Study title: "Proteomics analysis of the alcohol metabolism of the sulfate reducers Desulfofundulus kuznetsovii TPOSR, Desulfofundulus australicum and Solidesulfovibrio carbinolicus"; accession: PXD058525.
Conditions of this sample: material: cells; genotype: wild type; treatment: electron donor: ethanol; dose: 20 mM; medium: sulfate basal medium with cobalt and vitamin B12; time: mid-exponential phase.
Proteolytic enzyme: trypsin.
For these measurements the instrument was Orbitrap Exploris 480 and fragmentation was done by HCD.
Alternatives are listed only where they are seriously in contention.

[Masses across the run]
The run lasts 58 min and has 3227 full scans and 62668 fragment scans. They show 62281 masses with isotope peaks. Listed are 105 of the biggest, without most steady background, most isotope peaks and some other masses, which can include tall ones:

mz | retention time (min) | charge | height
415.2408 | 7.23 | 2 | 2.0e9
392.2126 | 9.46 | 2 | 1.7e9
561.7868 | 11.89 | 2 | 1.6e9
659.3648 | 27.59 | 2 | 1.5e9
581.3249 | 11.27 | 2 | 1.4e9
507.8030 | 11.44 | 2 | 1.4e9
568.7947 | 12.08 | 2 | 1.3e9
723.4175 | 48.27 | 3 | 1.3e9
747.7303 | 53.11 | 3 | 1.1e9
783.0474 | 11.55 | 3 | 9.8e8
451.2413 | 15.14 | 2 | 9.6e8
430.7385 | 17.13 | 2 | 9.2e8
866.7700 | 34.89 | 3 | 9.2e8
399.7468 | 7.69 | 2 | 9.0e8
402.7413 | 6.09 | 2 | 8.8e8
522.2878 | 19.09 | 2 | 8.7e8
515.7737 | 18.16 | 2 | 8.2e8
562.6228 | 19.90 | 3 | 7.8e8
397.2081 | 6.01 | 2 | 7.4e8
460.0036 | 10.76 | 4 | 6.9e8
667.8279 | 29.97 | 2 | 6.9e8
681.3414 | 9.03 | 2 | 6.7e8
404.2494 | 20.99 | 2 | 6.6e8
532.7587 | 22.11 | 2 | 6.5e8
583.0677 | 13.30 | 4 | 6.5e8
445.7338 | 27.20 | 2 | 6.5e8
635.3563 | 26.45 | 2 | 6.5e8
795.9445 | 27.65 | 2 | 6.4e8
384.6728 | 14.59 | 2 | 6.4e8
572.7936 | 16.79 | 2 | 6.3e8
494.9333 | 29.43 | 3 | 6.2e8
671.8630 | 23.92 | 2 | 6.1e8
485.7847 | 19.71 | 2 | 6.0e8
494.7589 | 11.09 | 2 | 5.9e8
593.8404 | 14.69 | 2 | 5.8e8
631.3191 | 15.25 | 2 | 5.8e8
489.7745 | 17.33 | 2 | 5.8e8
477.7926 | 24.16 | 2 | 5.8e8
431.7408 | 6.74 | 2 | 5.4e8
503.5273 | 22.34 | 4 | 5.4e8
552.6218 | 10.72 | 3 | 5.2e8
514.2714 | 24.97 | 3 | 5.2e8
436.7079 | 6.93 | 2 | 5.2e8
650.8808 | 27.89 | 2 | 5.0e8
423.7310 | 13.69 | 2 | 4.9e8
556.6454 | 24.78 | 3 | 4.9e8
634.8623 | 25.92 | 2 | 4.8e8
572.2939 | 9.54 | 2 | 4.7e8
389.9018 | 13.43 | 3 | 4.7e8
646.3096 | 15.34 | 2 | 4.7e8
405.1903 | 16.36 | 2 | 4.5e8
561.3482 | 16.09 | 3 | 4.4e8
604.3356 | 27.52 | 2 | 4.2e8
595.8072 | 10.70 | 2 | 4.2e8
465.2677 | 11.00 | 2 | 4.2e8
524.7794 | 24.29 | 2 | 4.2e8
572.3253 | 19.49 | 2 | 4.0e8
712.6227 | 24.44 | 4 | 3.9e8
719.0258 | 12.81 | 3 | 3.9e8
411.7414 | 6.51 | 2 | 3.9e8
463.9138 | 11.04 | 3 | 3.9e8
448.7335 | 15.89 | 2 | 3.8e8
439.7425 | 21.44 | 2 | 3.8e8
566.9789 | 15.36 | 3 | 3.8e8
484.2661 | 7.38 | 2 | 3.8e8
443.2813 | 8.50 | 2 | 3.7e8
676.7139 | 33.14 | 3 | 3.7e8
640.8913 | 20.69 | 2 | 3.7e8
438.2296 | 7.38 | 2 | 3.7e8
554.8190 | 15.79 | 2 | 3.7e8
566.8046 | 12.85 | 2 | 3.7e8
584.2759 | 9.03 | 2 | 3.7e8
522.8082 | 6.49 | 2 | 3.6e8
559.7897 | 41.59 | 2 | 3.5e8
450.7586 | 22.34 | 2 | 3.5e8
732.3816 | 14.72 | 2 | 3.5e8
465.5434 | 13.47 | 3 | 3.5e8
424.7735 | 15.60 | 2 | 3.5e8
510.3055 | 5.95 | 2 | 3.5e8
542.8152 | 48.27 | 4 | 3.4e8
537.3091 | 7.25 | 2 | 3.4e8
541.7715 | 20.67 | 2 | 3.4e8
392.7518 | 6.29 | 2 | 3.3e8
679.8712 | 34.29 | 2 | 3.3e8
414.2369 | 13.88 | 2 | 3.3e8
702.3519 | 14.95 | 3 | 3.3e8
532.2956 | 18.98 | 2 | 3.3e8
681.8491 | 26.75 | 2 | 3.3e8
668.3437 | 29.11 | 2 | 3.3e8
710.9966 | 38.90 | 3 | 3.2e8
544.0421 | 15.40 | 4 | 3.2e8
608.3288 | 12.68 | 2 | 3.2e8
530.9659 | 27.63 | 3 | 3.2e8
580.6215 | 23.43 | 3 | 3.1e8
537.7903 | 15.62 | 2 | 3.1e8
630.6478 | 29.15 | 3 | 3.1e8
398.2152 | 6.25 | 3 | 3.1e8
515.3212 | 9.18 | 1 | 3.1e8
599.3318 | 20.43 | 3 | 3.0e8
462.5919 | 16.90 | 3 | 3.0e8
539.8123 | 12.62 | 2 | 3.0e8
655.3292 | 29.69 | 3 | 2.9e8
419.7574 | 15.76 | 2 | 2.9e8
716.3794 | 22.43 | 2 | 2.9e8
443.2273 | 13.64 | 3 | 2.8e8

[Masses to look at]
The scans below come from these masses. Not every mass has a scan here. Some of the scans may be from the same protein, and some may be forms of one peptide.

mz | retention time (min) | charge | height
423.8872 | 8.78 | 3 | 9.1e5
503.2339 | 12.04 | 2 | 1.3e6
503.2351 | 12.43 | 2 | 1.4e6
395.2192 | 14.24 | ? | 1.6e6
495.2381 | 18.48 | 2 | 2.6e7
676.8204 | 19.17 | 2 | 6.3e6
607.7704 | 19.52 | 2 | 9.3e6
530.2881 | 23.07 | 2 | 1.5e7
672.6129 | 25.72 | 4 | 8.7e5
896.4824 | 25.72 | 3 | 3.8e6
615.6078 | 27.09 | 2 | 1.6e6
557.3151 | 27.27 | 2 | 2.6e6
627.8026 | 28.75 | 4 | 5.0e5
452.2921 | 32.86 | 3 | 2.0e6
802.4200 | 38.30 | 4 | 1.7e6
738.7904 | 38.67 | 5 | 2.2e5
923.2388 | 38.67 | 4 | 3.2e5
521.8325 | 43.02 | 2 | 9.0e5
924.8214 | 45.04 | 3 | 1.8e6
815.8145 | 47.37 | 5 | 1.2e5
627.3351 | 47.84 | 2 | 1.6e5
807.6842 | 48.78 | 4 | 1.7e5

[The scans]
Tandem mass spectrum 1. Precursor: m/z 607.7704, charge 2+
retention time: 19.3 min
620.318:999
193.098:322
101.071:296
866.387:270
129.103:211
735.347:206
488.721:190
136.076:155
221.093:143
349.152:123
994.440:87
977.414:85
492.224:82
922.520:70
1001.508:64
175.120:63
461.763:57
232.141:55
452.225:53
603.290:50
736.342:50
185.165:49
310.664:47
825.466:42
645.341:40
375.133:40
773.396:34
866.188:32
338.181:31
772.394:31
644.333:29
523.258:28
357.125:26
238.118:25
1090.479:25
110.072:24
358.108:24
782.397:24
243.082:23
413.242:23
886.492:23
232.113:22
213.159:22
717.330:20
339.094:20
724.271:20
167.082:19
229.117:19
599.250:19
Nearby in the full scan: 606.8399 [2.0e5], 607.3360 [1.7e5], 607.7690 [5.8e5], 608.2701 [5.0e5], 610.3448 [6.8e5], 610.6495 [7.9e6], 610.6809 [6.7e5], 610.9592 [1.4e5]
Peak assignments: 175.120 (y(1)) | 338.181 (y(2)) | 452.225 (y(3)) | 523.258 (y(4)) | 620.318 (y(5)) | 310.664 (y(5)++) | 735.347 (y(6)) | 866.387 (y(7)) | 994.440 (y(8)) | 221.093 (b(2)) | 349.152 (b(3)) | 603.290 (y(5)-NH3) | 717.330 (y(6)-H2O) | 977.414 (y(8)-NH3) | 488.721 (y(8)-H2O++) | 193.098 (a(2)) | 599.250 (p-NH3++) | 375.133 (int. QMD) | 101.071 (imm Q) | 136.076 (imm Y)
Possible identities:
* GYQMDPANYR (99%)
Protein: Delta-aminolevulinic acid dehydratase (C3Y92_18180, A0A4P6HUA9, Solidesulfovibrio carbinolicus)

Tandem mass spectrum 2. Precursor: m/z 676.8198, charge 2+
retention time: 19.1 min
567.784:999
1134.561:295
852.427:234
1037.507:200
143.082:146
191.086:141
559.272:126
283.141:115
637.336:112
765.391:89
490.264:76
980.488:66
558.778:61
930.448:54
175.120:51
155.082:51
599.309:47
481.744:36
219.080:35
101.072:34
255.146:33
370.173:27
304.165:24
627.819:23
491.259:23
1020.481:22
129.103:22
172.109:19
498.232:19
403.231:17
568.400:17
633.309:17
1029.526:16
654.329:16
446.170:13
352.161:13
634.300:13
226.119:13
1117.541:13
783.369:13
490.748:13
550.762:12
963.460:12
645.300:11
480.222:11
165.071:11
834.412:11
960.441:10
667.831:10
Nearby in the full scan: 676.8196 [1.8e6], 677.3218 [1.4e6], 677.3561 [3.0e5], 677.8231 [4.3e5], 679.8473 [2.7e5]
Peak assignments: 175.120 (y(1)) | 304.165 (y(2)) | 403.231 (y(3)) | 490.264 (y(4)) | 637.336 (y(5)) | 765.391 (y(6)) | 852.427 (y(7)) | 980.488 (y(8)) | 490.748 (y(8)++) | 1037.507 (y(9)) | 1134.561 (y(10)) | 567.784 (y(10)++) | 633.309 (y(11)++) | 219.080 (b(2)) | 834.412 (y(7)-H2O) | 963.460 (y(8)-NH3) | 481.744 (y(8)-H2O++) | 1020.481 (y(9)-NH3) | 1117.541 (y(10)-NH3) | 558.778 (y(10)-H2O++) | 559.272 (y(10)-NH3++) | 191.086 (a(2)) | 155.082 (int. PG) | 283.141 (int. PGQ) | 370.173 (int. PGQS) | 498.232 (int. PGQSQ) | 645.300 (int. PGQSQF) | 101.072 (imm Q)
Possible identities:
* SMPGQSQFSVER (99%)
Protein: Delta-aminolevulinic acid dehydratase (C3Y92_18180, A0A4P6HUA9, Solidesulfovibrio carbinolicus)

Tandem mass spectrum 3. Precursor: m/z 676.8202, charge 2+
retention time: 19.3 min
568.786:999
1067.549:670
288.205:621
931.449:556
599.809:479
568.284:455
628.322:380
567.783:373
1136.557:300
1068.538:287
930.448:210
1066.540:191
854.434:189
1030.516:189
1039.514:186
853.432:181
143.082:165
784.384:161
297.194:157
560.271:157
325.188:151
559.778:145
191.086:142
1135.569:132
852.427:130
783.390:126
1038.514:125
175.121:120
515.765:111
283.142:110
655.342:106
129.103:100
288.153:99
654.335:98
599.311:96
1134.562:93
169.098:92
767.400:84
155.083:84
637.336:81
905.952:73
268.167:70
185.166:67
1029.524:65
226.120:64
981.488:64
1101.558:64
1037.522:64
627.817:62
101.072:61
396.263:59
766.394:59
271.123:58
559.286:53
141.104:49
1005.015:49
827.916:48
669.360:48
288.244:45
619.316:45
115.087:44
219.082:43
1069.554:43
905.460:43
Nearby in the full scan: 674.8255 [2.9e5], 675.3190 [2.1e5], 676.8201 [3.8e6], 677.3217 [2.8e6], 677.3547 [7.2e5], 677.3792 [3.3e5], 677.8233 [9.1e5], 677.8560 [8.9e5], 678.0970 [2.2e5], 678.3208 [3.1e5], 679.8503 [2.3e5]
Same precursor as scan 2 and at about the same time. Recurring here: that scan's b(2), y(1), y(5), y(7), y(10) and y(10)++.
Peak assignments: 175.121 (y(1)) | 637.336 (y(5)) | 852.427 (y(7)) | 1134.562 (y(10)) | 567.783 (y(10)++) | 219.082 (b(2)) | 191.086 (a(2)) | 101.072 (imm Q) | 568.284 (y(10)++ isotope) | 1135.569 (y(10) isotope)
Possible identities:
* SMPGQSQFSVER (90%)
Protein: Delta-aminolevulinic acid dehydratase (C3Y92_18180, A0A4P6HUA9, Solidesulfovibrio carbinolicus)
Another precursor seems to contribute: VGPAVFEHDNIR, charge 2, m/z 677.35; its peaks: 288.205 (y(2)) | 325.188 (b(4)) | 654.335 (y(5)) | 930.448 (y(7)) | 1029.524 (y(8))

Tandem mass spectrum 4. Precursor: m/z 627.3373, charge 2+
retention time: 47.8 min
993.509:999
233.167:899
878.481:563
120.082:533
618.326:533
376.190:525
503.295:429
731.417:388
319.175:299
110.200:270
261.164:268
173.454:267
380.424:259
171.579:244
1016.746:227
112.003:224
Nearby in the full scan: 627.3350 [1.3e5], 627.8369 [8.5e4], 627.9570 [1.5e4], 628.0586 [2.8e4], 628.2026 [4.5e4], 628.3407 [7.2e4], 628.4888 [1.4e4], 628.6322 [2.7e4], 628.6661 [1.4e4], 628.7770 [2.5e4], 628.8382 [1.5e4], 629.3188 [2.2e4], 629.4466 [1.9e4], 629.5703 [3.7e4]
Peak assignments: 319.175 (y(3)) | 503.295 (y(5)) | 618.326 (y(6)) | 731.417 (y(7)) | 878.481 (y(8)) | 993.509 (y(9)) | 261.164 (b(2)) | 376.190 (b(3)) | 233.167 (a(2)) | 120.082 (imm F)
Possible identities:
* LFDFLDALSGR (99%)
Protein: M23 family peptidase (C3Y92_01080, A0A4P6HGM4, Solidesulfovibrio carbinolicus)

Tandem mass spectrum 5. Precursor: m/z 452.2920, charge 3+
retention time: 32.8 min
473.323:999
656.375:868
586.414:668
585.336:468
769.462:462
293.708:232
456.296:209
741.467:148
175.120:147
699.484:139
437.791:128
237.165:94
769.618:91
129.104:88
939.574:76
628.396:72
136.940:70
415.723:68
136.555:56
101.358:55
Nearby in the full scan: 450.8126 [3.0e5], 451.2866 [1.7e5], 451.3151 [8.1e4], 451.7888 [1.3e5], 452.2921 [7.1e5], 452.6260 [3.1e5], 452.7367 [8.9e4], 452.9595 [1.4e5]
Peak assignments: 175.120 (y(1)) | 473.323 (y(4)) | 237.165 (y(4)++) | 586.414 (y(5)) | 293.708 (y(5)++) | 699.484 (y(6)) | 456.296 (b(4)) | 585.336 (b(5)) | 656.375 (b(6)) | 769.462 (b(7)) | 939.574 (b(9)) | 741.467 (a(7))
Possible identities:
* RSVLEALLGIKR (99%)
Protein: Delta-aminolevulinic acid dehydratase (C3Y92_18180, A0A4P6HUA9, Solidesulfovibrio carbinolicus)

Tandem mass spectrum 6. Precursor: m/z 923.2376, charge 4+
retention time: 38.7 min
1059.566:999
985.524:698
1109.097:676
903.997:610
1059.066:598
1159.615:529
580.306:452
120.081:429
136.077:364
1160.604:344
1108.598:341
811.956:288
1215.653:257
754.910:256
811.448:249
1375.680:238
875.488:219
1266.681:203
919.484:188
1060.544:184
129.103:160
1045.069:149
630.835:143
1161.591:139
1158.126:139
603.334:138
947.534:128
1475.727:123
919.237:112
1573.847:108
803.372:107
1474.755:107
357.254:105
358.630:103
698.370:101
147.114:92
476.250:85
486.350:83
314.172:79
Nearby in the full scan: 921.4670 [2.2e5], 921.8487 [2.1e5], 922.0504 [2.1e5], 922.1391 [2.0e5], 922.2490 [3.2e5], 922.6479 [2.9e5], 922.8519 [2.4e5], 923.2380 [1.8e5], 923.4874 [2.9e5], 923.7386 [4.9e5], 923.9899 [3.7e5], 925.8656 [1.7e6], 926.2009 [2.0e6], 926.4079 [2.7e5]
Peak assignments: 147.114 (y(1)) | 357.254 (y(3)) | 947.534 (y(8)) | 1159.615 (y(10)) | 580.306 (y(10)++) | 630.835 (y(11)++) | 1375.680 (y(12)) | 1474.755 (y(13)) | 1573.847 (y(14)) | 698.370 (b(12)++) | 754.910 (b(13)++) | 811.448 (b(14)++) | 875.488 (b(15)++) | 903.997 (b(16)++) | 985.524 (b(17)++) | 1059.066 (b(18)++) | 1108.598 (b(19)++) | 1158.126 (b(20)++) | 1215.653 (b(21)++) | 129.103 (y(1)-H2O) | 314.172 (int. VVD) | 120.081 (imm F) | 136.077 (imm Y) | 811.956 (b(14)++ isotope) | 1059.566 (b(18)++ isotope) | 1109.097 (b(19)++ isotope)
Possible identities:
* DLVRETELRPADLIQGYFVVDTPDADFEKPIK (90%)
Protein: Delta-aminolevulinic acid dehydratase (C3Y92_18180, A0A4P6HUA9, Solidesulfovibrio carbinolicus)

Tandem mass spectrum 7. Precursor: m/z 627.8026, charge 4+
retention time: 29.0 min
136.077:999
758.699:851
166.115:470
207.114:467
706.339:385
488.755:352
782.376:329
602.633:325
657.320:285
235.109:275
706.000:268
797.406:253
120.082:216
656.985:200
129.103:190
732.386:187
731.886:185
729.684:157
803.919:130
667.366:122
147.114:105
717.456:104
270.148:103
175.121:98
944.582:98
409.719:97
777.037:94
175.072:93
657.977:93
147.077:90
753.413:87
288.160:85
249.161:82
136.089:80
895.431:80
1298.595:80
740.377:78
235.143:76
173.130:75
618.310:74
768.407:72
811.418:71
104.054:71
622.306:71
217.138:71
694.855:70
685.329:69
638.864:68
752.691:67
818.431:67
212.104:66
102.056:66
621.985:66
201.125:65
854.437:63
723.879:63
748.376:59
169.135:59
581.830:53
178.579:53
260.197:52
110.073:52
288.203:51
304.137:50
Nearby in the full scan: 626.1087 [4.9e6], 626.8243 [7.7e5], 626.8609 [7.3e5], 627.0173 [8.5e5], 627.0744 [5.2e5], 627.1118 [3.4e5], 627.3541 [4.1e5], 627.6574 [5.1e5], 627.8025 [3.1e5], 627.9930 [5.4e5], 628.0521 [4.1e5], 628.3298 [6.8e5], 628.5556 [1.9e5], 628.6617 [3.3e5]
Peak assignments: 175.121 (y(1)) | 166.115 (y(2)++) | 818.431 (y(7)) | 409.719 (y(7)++) | 488.755 (y(9)++) | 602.633 (y(17)+++) | 656.985 (y(18)+++) | 729.684 (y(20)+++) | 758.699 (y(21)+++) | 782.376 (y(22)+++) | 235.109 (b(2)) | 207.114 (a(2)) | 120.082 (imm F) | 136.077 (imm Y) | 657.320 (y(18)+++ isotope)
Possible identities:
* YASAFYGPFRDAADSAPAFGDRR (90%)
Protein: Delta-aminolevulinic acid dehydratase (C3Y92_18180, A0A4P6HUA9, Solidesulfovibrio carbinolicus)

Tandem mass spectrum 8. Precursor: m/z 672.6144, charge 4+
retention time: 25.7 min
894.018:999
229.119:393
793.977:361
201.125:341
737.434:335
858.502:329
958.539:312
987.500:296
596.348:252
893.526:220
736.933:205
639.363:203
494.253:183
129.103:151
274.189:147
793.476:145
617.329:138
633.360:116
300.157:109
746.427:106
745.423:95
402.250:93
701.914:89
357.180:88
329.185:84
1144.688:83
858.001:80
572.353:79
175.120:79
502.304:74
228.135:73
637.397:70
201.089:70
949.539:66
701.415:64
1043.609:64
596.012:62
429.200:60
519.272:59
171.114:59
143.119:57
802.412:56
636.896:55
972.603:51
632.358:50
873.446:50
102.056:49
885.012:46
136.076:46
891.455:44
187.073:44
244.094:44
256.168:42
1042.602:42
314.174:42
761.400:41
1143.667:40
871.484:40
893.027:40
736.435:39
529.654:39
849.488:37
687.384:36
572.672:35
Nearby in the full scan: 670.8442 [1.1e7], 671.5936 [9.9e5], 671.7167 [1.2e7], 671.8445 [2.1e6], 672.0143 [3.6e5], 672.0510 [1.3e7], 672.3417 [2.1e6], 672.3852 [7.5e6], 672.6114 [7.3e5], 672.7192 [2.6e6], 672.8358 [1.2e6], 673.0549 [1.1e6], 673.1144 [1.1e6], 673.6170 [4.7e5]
Peak assignments: 175.120 (y(1)) | 402.250 (y(3)) | 572.353 (y(5)) | 687.384 (y(6)) | 802.412 (y(7)) | 873.446 (y(8)) | 256.168 (b(3)) | 502.304 (b(5)) | 136.076 (imm Y)
Possible identities:
* AAIVFGLPAKKDPAGSGAYADDGIVQR (90%)
Protein: Delta-aminolevulinic acid dehydratase (C3Y92_18180, A0A4P6HUA9, Solidesulfovibrio carbinolicus)
Another precursor seems to contribute: VEAELAEKTAILKDVEVR, charge 3, m/z 671.72; its peaks: 229.119 (b(2)) | 274.189 (y(2)) | 300.157 (b(3)) | 429.200 (b(4)) | 617.329 (y(5)) | 745.423 (y(6))

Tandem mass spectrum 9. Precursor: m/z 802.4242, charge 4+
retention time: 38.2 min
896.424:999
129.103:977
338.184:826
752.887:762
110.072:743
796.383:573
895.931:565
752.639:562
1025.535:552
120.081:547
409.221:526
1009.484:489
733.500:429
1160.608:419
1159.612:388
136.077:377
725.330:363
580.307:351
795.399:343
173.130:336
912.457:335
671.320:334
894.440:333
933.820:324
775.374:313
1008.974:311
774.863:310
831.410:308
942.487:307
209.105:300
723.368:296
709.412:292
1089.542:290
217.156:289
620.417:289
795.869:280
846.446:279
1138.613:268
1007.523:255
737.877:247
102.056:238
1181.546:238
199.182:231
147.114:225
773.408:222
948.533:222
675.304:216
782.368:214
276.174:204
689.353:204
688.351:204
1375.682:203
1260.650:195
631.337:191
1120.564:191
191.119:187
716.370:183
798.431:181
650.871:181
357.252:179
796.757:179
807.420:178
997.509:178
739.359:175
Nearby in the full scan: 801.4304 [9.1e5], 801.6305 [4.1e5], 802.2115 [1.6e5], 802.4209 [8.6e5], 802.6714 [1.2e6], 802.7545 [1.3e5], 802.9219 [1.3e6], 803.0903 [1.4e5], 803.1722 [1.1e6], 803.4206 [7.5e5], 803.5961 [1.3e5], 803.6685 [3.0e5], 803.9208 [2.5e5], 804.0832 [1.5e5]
Against scan 6, the neutral mass is about 483.25 Da lighter. Recurring here: scan 6's y(1), y(3), y(10), y(10)++ and y(12).
Peak assignments: 147.114 (y(1)) | 357.252 (y(3)) | 1159.612 (y(10)) | 580.307 (y(10)++) | 1260.650 (y(11)) | 1375.682 (y(12)) | 688.351 (y(12)++) | 737.877 (y(13)++) | 942.487 (y(16)++) | 912.457 (b(8)) | 1025.535 (b(9)) | 1138.613 (b(10)) | 129.103 (y(1)-H2O) | 894.440 (b(8)-H2O) | 1007.523 (b(9)-H2O) | 102.056 (a(1)) | 120.081 (imm F) | 136.077 (imm Y) | 1160.608 (y(10) isotope)
Possible identities:
* ETELRPADLIQGYFVVDTPDADFEKPIK (90%)
Protein: Delta-aminolevulinic acid dehydratase (C3Y92_18180, A0A4P6HUA9, Solidesulfovibrio carbinolicus)

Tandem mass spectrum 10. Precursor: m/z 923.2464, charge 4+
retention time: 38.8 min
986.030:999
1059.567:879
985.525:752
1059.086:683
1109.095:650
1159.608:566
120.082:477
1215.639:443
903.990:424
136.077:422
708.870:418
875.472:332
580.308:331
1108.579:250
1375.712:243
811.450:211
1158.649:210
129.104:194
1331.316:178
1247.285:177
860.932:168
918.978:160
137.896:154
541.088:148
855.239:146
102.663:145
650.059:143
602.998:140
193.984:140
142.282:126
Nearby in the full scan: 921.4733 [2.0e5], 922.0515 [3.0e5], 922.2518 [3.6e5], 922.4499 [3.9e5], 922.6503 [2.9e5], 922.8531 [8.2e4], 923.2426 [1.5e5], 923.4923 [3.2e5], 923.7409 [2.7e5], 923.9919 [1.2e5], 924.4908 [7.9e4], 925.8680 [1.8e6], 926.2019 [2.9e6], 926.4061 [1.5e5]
Same precursor as scan 6 and at about the same time. Shared peaks include that scan's b(14)++, b(15)++, b(16)++, b(17)++, b(19)++, b(21)++, y(10) and y(10)++.
Peak assignments: 1159.608 (y(10)) | 580.308 (y(10)++) | 860.932 (y(15)++) | 811.450 (b(14)++) | 875.472 (b(15)++) | 903.990 (b(16)++) | 602.998 (b(16)+++) | 985.525 (b(17)++) | 1108.579 (b(19)++) | 1215.639 (b(21)++) | 129.104 (y(1)-H2O) | 918.978 (p-NH3++++) | 120.082 (imm F) | 136.077 (imm Y) | 986.030 (b(17)++ isotope)
Possible identities:
* DLVRETELRPADLIQGYFVVDTPDADFEKPIK (60%)
Protein: Delta-aminolevulinic acid dehydratase (C3Y92_18180, A0A4P6HUA9, Solidesulfovibrio carbinolicus), if the peptide is right

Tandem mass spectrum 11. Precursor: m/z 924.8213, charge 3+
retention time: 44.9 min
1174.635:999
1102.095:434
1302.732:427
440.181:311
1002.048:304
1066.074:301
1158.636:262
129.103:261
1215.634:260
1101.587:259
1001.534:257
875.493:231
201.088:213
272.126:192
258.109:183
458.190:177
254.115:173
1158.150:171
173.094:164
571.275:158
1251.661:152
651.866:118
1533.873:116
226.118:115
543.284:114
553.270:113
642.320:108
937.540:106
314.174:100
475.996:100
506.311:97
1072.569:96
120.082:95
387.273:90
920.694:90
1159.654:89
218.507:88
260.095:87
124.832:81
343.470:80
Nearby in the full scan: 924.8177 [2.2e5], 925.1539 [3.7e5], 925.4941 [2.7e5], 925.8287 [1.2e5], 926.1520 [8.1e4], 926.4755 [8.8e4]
Peak assignments: 387.273 (y(3)) | 875.493 (y(7)) | 1174.635 (y(10)) | 1302.732 (y(11)) | 651.866 (y(11)++) | 1066.074 (y(19)++) | 1101.587 (y(20)++) | 1158.150 (y(21)++) | 1215.634 (y(22)++) | 201.088 (b(2)) | 272.126 (b(3)) | 458.190 (b(5)) | 571.275 (b(6)) | 642.320 (b(7)) | 254.115 (b(3)-H2O) | 440.181 (b(5)-H2O) | 553.270 (b(6)-H2O) | 173.094 (a(2)) | 543.284 (a(6)) | 258.109 (int. AAD) | 314.174 (int. LAE) | 1102.095 (y(20)++ isotope)
Possible identities:
* EAAADLAEGADILMVKPAMPYLDVLR (90%)
Protein: Delta-aminolevulinic acid dehydratase (C3Y92_18180, A0A4P6HUA9, Solidesulfovibrio carbinolicus)

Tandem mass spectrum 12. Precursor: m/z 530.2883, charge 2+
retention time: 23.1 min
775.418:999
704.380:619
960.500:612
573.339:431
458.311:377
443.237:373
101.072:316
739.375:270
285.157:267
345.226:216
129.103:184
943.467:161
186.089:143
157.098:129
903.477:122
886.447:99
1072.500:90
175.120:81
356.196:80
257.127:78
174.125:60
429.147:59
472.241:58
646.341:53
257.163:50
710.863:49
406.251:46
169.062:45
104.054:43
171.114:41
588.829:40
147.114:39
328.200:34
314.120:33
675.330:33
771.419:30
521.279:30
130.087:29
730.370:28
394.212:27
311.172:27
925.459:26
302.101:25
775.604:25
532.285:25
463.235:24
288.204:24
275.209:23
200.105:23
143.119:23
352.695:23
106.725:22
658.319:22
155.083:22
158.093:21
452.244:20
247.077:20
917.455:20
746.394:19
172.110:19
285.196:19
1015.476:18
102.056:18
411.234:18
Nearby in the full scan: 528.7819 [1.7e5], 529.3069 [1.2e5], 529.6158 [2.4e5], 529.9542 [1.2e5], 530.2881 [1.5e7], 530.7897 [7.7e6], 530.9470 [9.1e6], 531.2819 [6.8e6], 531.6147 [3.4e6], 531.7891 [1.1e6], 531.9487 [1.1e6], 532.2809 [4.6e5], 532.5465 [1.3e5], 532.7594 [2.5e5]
Peak assignments: 175.120 (y(1)) | 288.204 (y(2)) | 345.226 (y(3)) | 458.311 (y(4)) | 573.339 (y(5)) | 704.380 (y(6)) | 352.695 (y(6)++) | 775.418 (y(7)) | 903.477 (y(8)) | 452.244 (y(8)++) | 960.500 (y(9)) | 157.098 (b(2)) | 285.157 (b(3)) | 356.196 (b(4)) | 158.093 (y(1)-NH3) | 328.200 (y(3)-NH3) | 886.447 (y(8)-NH3) | 443.237 (y(8)-H2O++) | 943.467 (y(9)-NH3) | 472.241 (y(9)-NH3++) | 129.103 (a(2)) | 257.163 (a(3)) | 521.279 (p-H2O++) | 143.119 (int. LG-CO) | 171.114 (int. LG) | 172.110 (int. QA-CO) | 186.089 (int. GQ) | 200.105 (int. QA) | 247.077 (int. MD) | 257.127 (int. GQA) | 101.072 (imm Q) | 104.054 (imm M)
Possible identities:
* VGQAMDLGLR (99%)
Protein: Delta-aminolevulinic acid dehydratase (C3Y92_18180, A0A4P6HUA9, Solidesulfovibrio carbinolicus)

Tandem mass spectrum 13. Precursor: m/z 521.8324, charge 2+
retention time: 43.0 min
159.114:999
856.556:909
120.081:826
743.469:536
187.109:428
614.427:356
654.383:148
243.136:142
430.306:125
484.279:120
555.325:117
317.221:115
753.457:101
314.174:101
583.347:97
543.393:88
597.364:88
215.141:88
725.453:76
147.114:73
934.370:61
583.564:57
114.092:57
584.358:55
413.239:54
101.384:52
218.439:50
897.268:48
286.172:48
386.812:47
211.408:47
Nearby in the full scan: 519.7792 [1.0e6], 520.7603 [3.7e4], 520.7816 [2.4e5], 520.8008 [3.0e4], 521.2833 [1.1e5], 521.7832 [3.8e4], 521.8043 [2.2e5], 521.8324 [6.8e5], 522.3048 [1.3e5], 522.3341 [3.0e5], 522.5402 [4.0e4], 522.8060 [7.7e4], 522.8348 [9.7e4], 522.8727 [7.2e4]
Peak assignments: 147.114 (y(1)) | 317.221 (y(3)) | 430.306 (y(4)) | 543.393 (y(5)) | 614.427 (y(6)) | 743.469 (y(7)) | 856.556 (y(8)) | 187.109 (b(2)) | 725.453 (y(7)-H2O) | 159.114 (a(2)) | 215.141 (int. LE-CO) | 243.136 (int. LE) | 314.174 (int. LEA)
Possible identities:
* SVLEALLGIK (99%)
Protein: Delta-aminolevulinic acid dehydratase (C3Y92_18180, A0A4P6HUA9, Solidesulfovibrio carbinolicus)

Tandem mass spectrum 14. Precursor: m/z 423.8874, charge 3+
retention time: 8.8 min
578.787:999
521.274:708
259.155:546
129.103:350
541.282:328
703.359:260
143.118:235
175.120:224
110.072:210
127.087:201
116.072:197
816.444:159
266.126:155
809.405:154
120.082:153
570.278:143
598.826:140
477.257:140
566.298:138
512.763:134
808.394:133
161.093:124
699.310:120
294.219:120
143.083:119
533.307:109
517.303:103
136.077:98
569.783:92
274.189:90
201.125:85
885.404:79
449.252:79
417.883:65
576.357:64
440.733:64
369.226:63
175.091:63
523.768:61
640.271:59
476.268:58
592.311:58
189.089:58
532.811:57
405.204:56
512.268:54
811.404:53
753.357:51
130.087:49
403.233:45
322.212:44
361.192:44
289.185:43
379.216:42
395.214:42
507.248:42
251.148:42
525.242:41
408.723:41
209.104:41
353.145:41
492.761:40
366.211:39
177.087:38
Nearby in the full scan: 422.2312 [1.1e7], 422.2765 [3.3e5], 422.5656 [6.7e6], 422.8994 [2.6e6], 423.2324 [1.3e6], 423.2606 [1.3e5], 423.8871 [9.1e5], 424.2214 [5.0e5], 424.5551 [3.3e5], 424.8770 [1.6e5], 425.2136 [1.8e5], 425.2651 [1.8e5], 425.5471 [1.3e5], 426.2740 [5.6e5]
Peak assignments: 175.120 (y(1)) | 274.189 (y(2)) | 403.233 (y(3)) | 566.298 (y(4)) | 703.359 (y(5)) | 816.444 (y(6)) | 408.723 (y(6)++) | 477.257 (y(7)++) | 512.763 (y(8)++) | 541.282 (y(9)++) | 361.192 (y(9)+++) | 189.089 (b(2)) | 161.093 (a(2)) | 417.883 (p-H2O+++) | 266.126 (int. GAH) | 110.072 (imm H) | 136.077 (imm Y)
Possible identities:
* STGAHLHYEVR (99%)
Protein: M23 family peptidase (C3Y92_01080, A0A4P6HGM4, Solidesulfovibrio carbinolicus)

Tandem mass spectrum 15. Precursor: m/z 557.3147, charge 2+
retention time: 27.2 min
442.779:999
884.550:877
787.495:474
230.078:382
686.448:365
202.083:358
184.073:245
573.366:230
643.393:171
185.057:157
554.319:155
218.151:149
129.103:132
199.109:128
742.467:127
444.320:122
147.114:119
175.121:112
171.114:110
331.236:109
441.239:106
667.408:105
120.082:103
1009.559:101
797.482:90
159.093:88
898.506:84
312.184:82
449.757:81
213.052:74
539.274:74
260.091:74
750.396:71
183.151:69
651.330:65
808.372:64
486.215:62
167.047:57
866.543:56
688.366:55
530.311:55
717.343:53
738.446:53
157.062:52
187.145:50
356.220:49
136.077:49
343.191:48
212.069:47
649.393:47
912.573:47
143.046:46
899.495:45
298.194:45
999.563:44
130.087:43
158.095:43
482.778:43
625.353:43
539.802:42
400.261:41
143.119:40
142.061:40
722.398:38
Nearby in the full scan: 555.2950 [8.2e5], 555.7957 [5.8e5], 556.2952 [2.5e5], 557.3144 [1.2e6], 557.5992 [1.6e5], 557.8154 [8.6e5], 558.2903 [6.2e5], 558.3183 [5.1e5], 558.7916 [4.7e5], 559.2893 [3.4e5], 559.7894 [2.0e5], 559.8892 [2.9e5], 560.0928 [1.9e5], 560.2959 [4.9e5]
Peak assignments: 147.114 (y(1)) | 218.151 (y(2)) | 331.236 (y(3)) | 444.320 (y(4)) | 573.366 (y(5)) | 686.448 (y(6)) | 787.495 (y(7)) | 884.550 (y(8)) | 442.779 (y(8)++) | 230.078 (b(2)) | 129.103 (y(1)-H2O) | 130.087 (y(1)-NH3) | 866.543 (y(8)-H2O) | 212.069 (b(2)-H2O) | 213.052 (b(2)-NH3) | 202.083 (a(2)) | 171.114 (int. PT-CO) | 199.109 (int. PT) | 356.220 (int. LEL) | 441.239 (int. PTLE) | 554.319 (int. PTLEL) | 667.408 (int. PTLELL)
Possible identities:
* NDPTLELLAK (99%)
Protein: Delta-aminolevulinic acid dehydratase (C3Y92_18180, A0A4P6HUA9, Solidesulfovibrio carbinolicus)

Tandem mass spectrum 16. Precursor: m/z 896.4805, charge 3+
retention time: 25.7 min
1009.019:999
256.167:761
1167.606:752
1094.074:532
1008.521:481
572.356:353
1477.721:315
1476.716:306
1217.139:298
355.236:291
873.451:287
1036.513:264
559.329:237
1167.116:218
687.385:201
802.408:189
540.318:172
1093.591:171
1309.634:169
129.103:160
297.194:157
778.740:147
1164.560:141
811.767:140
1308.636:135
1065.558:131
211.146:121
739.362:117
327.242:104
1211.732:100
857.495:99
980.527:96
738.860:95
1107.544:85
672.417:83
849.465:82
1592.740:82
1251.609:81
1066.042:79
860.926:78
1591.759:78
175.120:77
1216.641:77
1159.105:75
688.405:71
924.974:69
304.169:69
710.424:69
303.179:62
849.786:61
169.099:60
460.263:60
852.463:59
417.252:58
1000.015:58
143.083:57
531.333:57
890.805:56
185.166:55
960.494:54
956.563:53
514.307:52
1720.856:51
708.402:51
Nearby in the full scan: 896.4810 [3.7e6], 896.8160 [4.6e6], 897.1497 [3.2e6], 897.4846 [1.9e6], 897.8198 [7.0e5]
The same neutral mass as scan 8, at another charge and at about the same time. Shared peaks include scan 8's b(3), y(1), y(5), y(6), y(7) and y(8).
Peak assignments: 175.120 (y(1)) | 303.179 (y(2)) | 572.356 (y(5)) | 687.385 (y(6)) | 802.408 (y(7)) | 873.451 (y(8)) | 1036.513 (y(9)) | 1107.544 (y(10)) | 1164.560 (y(11)) | 1251.609 (y(12)) | 1308.636 (y(13)) | 1476.716 (y(15)) | 738.860 (y(15)++) | 1591.759 (y(16)) | 1008.521 (y(20)++) | 1167.116 (y(23)++) | 1216.641 (y(24)++) | 143.083 (b(2)) | 256.167 (b(3)) | 355.236 (b(4)) | 559.329 (b(6)) | 672.417 (b(7)) | 1211.732 (b(12)) | 1000.015 (y(20)-NH3++) | 327.242 (a(4)) | 531.333 (a(6)) | 890.805 (p-NH3+++) | 169.099 (int. PA) | 211.146 (int. LP) | 297.194 (int. PAK) | 304.169 (int. VFG) | 417.252 (int. IVFG) | 540.318 (int. PAKKD) | 739.362 (y(15)++ isotope) | 1009.019 (y(20)++ isotope) | 1309.634 (y(13) isotope) | 1477.721 (y(15) isotope)
Possible identities:
* AAIVFGLPAKKDPAGSGAYADDGIVQR (99%)
Protein: Delta-aminolevulinic acid dehydratase (C3Y92_18180, A0A4P6HUA9, Solidesulfovibrio carbinolicus)

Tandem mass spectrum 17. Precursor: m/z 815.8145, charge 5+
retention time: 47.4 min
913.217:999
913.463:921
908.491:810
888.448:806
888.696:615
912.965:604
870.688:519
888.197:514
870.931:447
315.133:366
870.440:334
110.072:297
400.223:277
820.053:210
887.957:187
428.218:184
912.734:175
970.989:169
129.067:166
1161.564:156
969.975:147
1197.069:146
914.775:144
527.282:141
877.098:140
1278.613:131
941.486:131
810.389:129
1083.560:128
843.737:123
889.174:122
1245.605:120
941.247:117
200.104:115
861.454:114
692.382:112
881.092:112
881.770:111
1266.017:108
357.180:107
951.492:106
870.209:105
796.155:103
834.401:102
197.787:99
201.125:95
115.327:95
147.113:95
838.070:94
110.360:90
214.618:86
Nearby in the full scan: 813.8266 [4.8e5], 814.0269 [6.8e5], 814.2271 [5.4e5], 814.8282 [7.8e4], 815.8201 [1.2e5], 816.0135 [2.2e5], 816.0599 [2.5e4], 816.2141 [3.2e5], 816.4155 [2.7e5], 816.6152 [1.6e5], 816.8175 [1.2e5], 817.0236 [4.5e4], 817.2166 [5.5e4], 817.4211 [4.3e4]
Peak assignments: 147.113 (y(1)) | 908.491 (y(8)) | 129.067 (b(2)) | 200.104 (b(3)) | 315.133 (b(4)) | 428.218 (b(5)) | 527.282 (b(6)) | 400.223 (a(5)) | 110.072 (imm H)
Possible identities:
* AGADIVAPSDMMDGRVAAIREALDEAGFSHIPIMSYAVK (60%)
Protein: Delta-aminolevulinic acid dehydratase (C3Y92_18180, A0A4P6HUA9, Solidesulfovibrio carbinolicus), if the peptide is right

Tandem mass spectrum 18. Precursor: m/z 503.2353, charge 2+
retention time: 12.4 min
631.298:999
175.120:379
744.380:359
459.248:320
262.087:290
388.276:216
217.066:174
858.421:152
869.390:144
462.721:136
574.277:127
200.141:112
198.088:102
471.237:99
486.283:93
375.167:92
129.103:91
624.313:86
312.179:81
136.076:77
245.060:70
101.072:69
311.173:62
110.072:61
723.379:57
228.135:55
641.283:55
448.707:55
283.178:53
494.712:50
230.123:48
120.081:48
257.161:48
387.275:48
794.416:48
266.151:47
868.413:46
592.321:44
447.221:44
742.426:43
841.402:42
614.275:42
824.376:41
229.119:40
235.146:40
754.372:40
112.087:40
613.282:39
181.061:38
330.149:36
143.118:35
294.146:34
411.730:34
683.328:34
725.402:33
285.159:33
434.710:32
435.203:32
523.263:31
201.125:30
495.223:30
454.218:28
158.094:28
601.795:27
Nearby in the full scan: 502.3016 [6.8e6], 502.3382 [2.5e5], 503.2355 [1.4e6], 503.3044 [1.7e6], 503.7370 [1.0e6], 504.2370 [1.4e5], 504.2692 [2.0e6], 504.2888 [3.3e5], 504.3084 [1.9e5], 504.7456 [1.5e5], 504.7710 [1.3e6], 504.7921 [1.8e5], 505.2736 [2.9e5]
Peak assignments: 175.120 (y(1)) | 312.179 (y(2)) | 459.248 (y(3)) | 574.277 (y(4)) | 631.298 (y(5)) | 744.380 (y(6)) | 858.421 (y(7)) | 262.087 (b(2)) | 375.167 (b(3)) | 158.094 (y(1)-NH3) | 613.282 (y(5)-H2O) | 614.275 (y(5)-NH3) | 841.402 (y(7)-NH3) | 198.088 (b(2)-CH4SO) | 245.060 (b(2)-NH3) | 311.173 (b(3)-CH4SO) | 471.237 (p-CH4SO++) | 200.141 (int. NI-CO) | 228.135 (int. NI) | 285.159 (int. NIG) | 110.072 (imm H) | 112.087 (imm R-NH3) | 120.081 (imm F)
Possible identities:
* M[Oxidation]NIGDFHR (99%)
Protein: Delta-aminolevulinic acid dehydratase (C3Y92_18180, A0A4P6HUA9, Solidesulfovibrio carbinolicus)

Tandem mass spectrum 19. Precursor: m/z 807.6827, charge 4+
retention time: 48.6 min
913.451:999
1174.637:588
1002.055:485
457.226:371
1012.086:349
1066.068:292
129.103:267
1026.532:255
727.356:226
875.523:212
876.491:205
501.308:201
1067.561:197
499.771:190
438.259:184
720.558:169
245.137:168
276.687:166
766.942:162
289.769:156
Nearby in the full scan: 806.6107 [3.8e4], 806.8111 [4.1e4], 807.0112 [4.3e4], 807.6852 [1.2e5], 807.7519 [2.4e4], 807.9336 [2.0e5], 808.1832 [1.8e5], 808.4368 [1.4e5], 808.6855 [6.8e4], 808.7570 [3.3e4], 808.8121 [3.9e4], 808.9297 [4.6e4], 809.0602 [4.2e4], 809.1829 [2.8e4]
Relative to scan 11, the neutral mass is about 455.26 Da heavier. The peaks in common include scan 11's y(10) and y(19)++. Shifted by that mass: scan 11's b(5) to 913.451 (b(9) here), b(6) to 1026.532 (b(10) here).
Peak assignments: 875.523 (y(7)) | 438.259 (y(7)++) | 1174.637 (y(10)) | 766.942 (y(13)++) | 1066.068 (y(19)++) | 913.451 (b(9)) | 457.226 (b(9)++) | 1026.532 (b(10)) | 1067.561 (b(21)-NH3++)
Possible identities:
* EGLREAAADLAEGADILMVKPAMPYLDVLR (60%)
Protein: Delta-aminolevulinic acid dehydratase (C3Y92_18180, A0A4P6HUA9, Solidesulfovibrio carbinolicus), if the peptide is right

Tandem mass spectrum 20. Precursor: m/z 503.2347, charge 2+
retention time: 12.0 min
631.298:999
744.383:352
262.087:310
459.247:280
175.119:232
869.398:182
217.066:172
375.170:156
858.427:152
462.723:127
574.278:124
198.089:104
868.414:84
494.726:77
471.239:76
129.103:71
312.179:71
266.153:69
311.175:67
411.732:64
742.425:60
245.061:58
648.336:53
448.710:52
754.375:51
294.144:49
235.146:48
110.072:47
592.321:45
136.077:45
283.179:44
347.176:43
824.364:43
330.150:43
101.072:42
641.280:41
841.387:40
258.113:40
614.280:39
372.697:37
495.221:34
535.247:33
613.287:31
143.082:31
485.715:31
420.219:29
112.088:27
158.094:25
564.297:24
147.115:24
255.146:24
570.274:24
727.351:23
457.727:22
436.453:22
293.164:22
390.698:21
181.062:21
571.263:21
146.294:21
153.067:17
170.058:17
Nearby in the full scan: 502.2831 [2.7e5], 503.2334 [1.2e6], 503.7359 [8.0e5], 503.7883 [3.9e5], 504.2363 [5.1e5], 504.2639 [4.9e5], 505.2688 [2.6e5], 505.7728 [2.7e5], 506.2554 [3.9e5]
The same precursor as scan 18 and at about the same time. The peaks in common include that scan's b(3), y(1), y(2), y(3), y(4), y(5), y(6) and y(7).
Peak assignments: 175.119 (y(1)) | 312.179 (y(2)) | 459.247 (y(3)) | 574.278 (y(4)) | 631.298 (y(5)) | 744.383 (y(6)) | 372.697 (y(6)++) | 858.427 (y(7)) | 262.087 (b(2)) | 375.170 (b(3)) | 158.094 (y(1)-NH3) | 613.287 (y(5)-H2O) | 727.351 (y(6)-NH3) | 198.089 (b(2)-CH4SO) | 245.061 (b(2)-NH3) | 311.175 (b(3)-CH4SO) | 347.176 (a(3)) | 471.239 (p-CH4SO++) | 494.726 (p-NH3++) | 110.072 (imm H) | 112.088 (imm R-NH3)
Possible identities:
* M[Oxidation]NIGDFHR (99%)
Protein: Delta-aminolevulinic acid dehydratase (C3Y92_18180, A0A4P6HUA9, Solidesulfovibrio carbinolicus)

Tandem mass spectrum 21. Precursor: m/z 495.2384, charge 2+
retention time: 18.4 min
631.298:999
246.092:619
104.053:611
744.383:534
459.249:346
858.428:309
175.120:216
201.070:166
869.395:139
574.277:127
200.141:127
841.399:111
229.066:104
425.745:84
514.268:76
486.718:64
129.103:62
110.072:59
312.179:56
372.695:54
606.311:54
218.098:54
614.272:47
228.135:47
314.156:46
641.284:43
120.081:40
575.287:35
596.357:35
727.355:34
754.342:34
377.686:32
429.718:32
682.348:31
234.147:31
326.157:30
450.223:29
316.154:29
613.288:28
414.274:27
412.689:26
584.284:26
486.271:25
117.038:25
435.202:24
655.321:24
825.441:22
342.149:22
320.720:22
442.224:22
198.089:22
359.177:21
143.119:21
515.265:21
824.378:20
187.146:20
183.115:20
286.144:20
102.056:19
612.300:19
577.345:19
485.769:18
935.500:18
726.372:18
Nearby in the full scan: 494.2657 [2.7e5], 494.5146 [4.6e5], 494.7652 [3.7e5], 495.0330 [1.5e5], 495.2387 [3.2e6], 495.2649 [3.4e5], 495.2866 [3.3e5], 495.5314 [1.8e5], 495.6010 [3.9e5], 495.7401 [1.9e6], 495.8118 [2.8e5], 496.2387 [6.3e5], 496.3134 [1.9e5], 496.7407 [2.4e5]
Compared with scan 20, this peptide measures about 15.99 Da lighter. Recurring here: scan 20's y(1), y(2), y(3), y(4), y(5), y(6), y(6)++ and y(7). Shifted by that mass: scan 20's b(2) to 246.092, b(3) to 359.177.
Peak assignments: 175.120 (y(1)) | 312.179 (y(2)) | 459.249 (y(3)) | 574.277 (y(4)) | 631.298 (y(5)) | 316.154 (y(5)++) | 744.383 (y(6)) | 372.695 (y(6)++) | 858.428 (y(7)) | 429.718 (y(7)++) | 246.092 (b(2)) | 359.177 (b(3)) | 442.224 (y(3)-NH3) | 613.288 (y(5)-H2O) | 614.272 (y(5)-NH3) | 726.372 (y(6)-H2O) | 727.355 (y(6)-NH3) | 841.399 (y(7)-NH3) | 229.066 (b(2)-NH3) | 342.149 (b(3)-NH3) | 218.098 (a(2)) | 200.141 (int. NI-CO) | 228.135 (int. NI) | 104.053 (imm M) | 110.072 (imm H) | 120.081 (imm F)
Possible identities:
* MNIGDFHR (99%)
Protein: Delta-aminolevulinic acid dehydratase (C3Y92_18180, A0A4P6HUA9, Solidesulfovibrio carbinolicus)

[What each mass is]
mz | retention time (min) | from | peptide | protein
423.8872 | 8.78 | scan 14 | STGAHLHYEVR | M23 family peptidase (A0A4P6HGM4)
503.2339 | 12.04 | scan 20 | M[Oxidation]NIGDFHR | Delta-aminolevulinic acid dehydratase (A0A4P6HUA9)
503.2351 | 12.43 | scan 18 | M[Oxidation]NIGDFHR | Delta-aminolevulinic acid dehydratase (A0A4P6HUA9)
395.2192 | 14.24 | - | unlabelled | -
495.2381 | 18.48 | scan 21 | MNIGDFHR | Delta-aminolevulinic acid dehydratase (A0A4P6HUA9)
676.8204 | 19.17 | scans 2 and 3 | SMPGQSQFSVER | Delta-aminolevulinic acid dehydratase (A0A4P6HUA9)
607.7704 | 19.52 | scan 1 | GYQMDPANYR | Delta-aminolevulinic acid dehydratase (A0A4P6HUA9)
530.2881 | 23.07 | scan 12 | VGQAMDLGLR | Delta-aminolevulinic acid dehydratase (A0A4P6HUA9)
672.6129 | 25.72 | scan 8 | AAIVFGLPAKKDPAGSGAYADDGIVQR | Delta-aminolevulinic acid dehydratase (A0A4P6HUA9)
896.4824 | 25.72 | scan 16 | AAIVFGLPAKKDPAGSGAYADDGIVQR | Delta-aminolevulinic acid dehydratase (A0A4P6HUA9)
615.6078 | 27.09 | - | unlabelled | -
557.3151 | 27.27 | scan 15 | NDPTLELLAK | Delta-aminolevulinic acid dehydratase (A0A4P6HUA9)
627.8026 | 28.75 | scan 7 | YASAFYGPFRDAADSAPAFGDRR | Delta-aminolevulinic acid dehydratase (A0A4P6HUA9)
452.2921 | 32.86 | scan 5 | RSVLEALLGIKR | Delta-aminolevulinic acid dehydratase (A0A4P6HUA9)
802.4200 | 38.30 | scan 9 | ETELRPADLIQGYFVVDTPDADFEKPIK | Delta-aminolevulinic acid dehydratase (A0A4P6HUA9)
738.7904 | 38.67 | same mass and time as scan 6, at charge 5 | DLVRETELRPADLIQGYFVVDTPDADFEKPIK | Delta-aminolevulinic acid dehydratase (A0A4P6HUA9)
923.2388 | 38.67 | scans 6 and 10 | DLVRETELRPADLIQGYFVVDTPDADFEKPIK | Delta-aminolevulinic acid dehydratase (A0A4P6HUA9)
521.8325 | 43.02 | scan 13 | SVLEALLGIK | Delta-aminolevulinic acid dehydratase (A0A4P6HUA9)
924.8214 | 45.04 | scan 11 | EAAADLAEGADILMVKPAMPYLDVLR | Delta-aminolevulinic acid dehydratase (A0A4P6HUA9)
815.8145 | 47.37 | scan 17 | AGADIVAPSDMMDGRVAAIREALDEAGFSHIPIMSYAVK (uncertain) | Delta-aminolevulinic acid dehydratase (A0A4P6HUA9), if the peptide is right
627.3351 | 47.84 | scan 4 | LFDFLDALSGR | M23 family peptidase (A0A4P6HGM4)
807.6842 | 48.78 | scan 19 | EGLREAAADLAEGADILMVKPAMPYLDVLR (uncertain) | Delta-aminolevulinic acid dehydratase (A0A4P6HUA9), if the peptide is right

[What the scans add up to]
- Scans 1, 2, 3, 5, 6, 7, 8, 9, 11, 12, 13, 15, 16, 18, 20 and 21: 12 peptides of Delta-aminolevulinic acid dehydratase (C3Y92_18180, A0A4P6HUA9, Solidesulfovibrio carbinolicus). These scans cover residues 1-8, 20-63, 68-104, 144-153, 200-232, 237-262 and 297-308 of its 327 residues. Scans 10, 17 and 19 may belong here too.
- Scans 4 and 14: 2 peptides of M23 family peptidase (C3Y92_01080, A0A4P6HGM4, Solidesulfovibrio carbinolicus). These scans cover residues 131-141 and 269-279 of its 293 residues.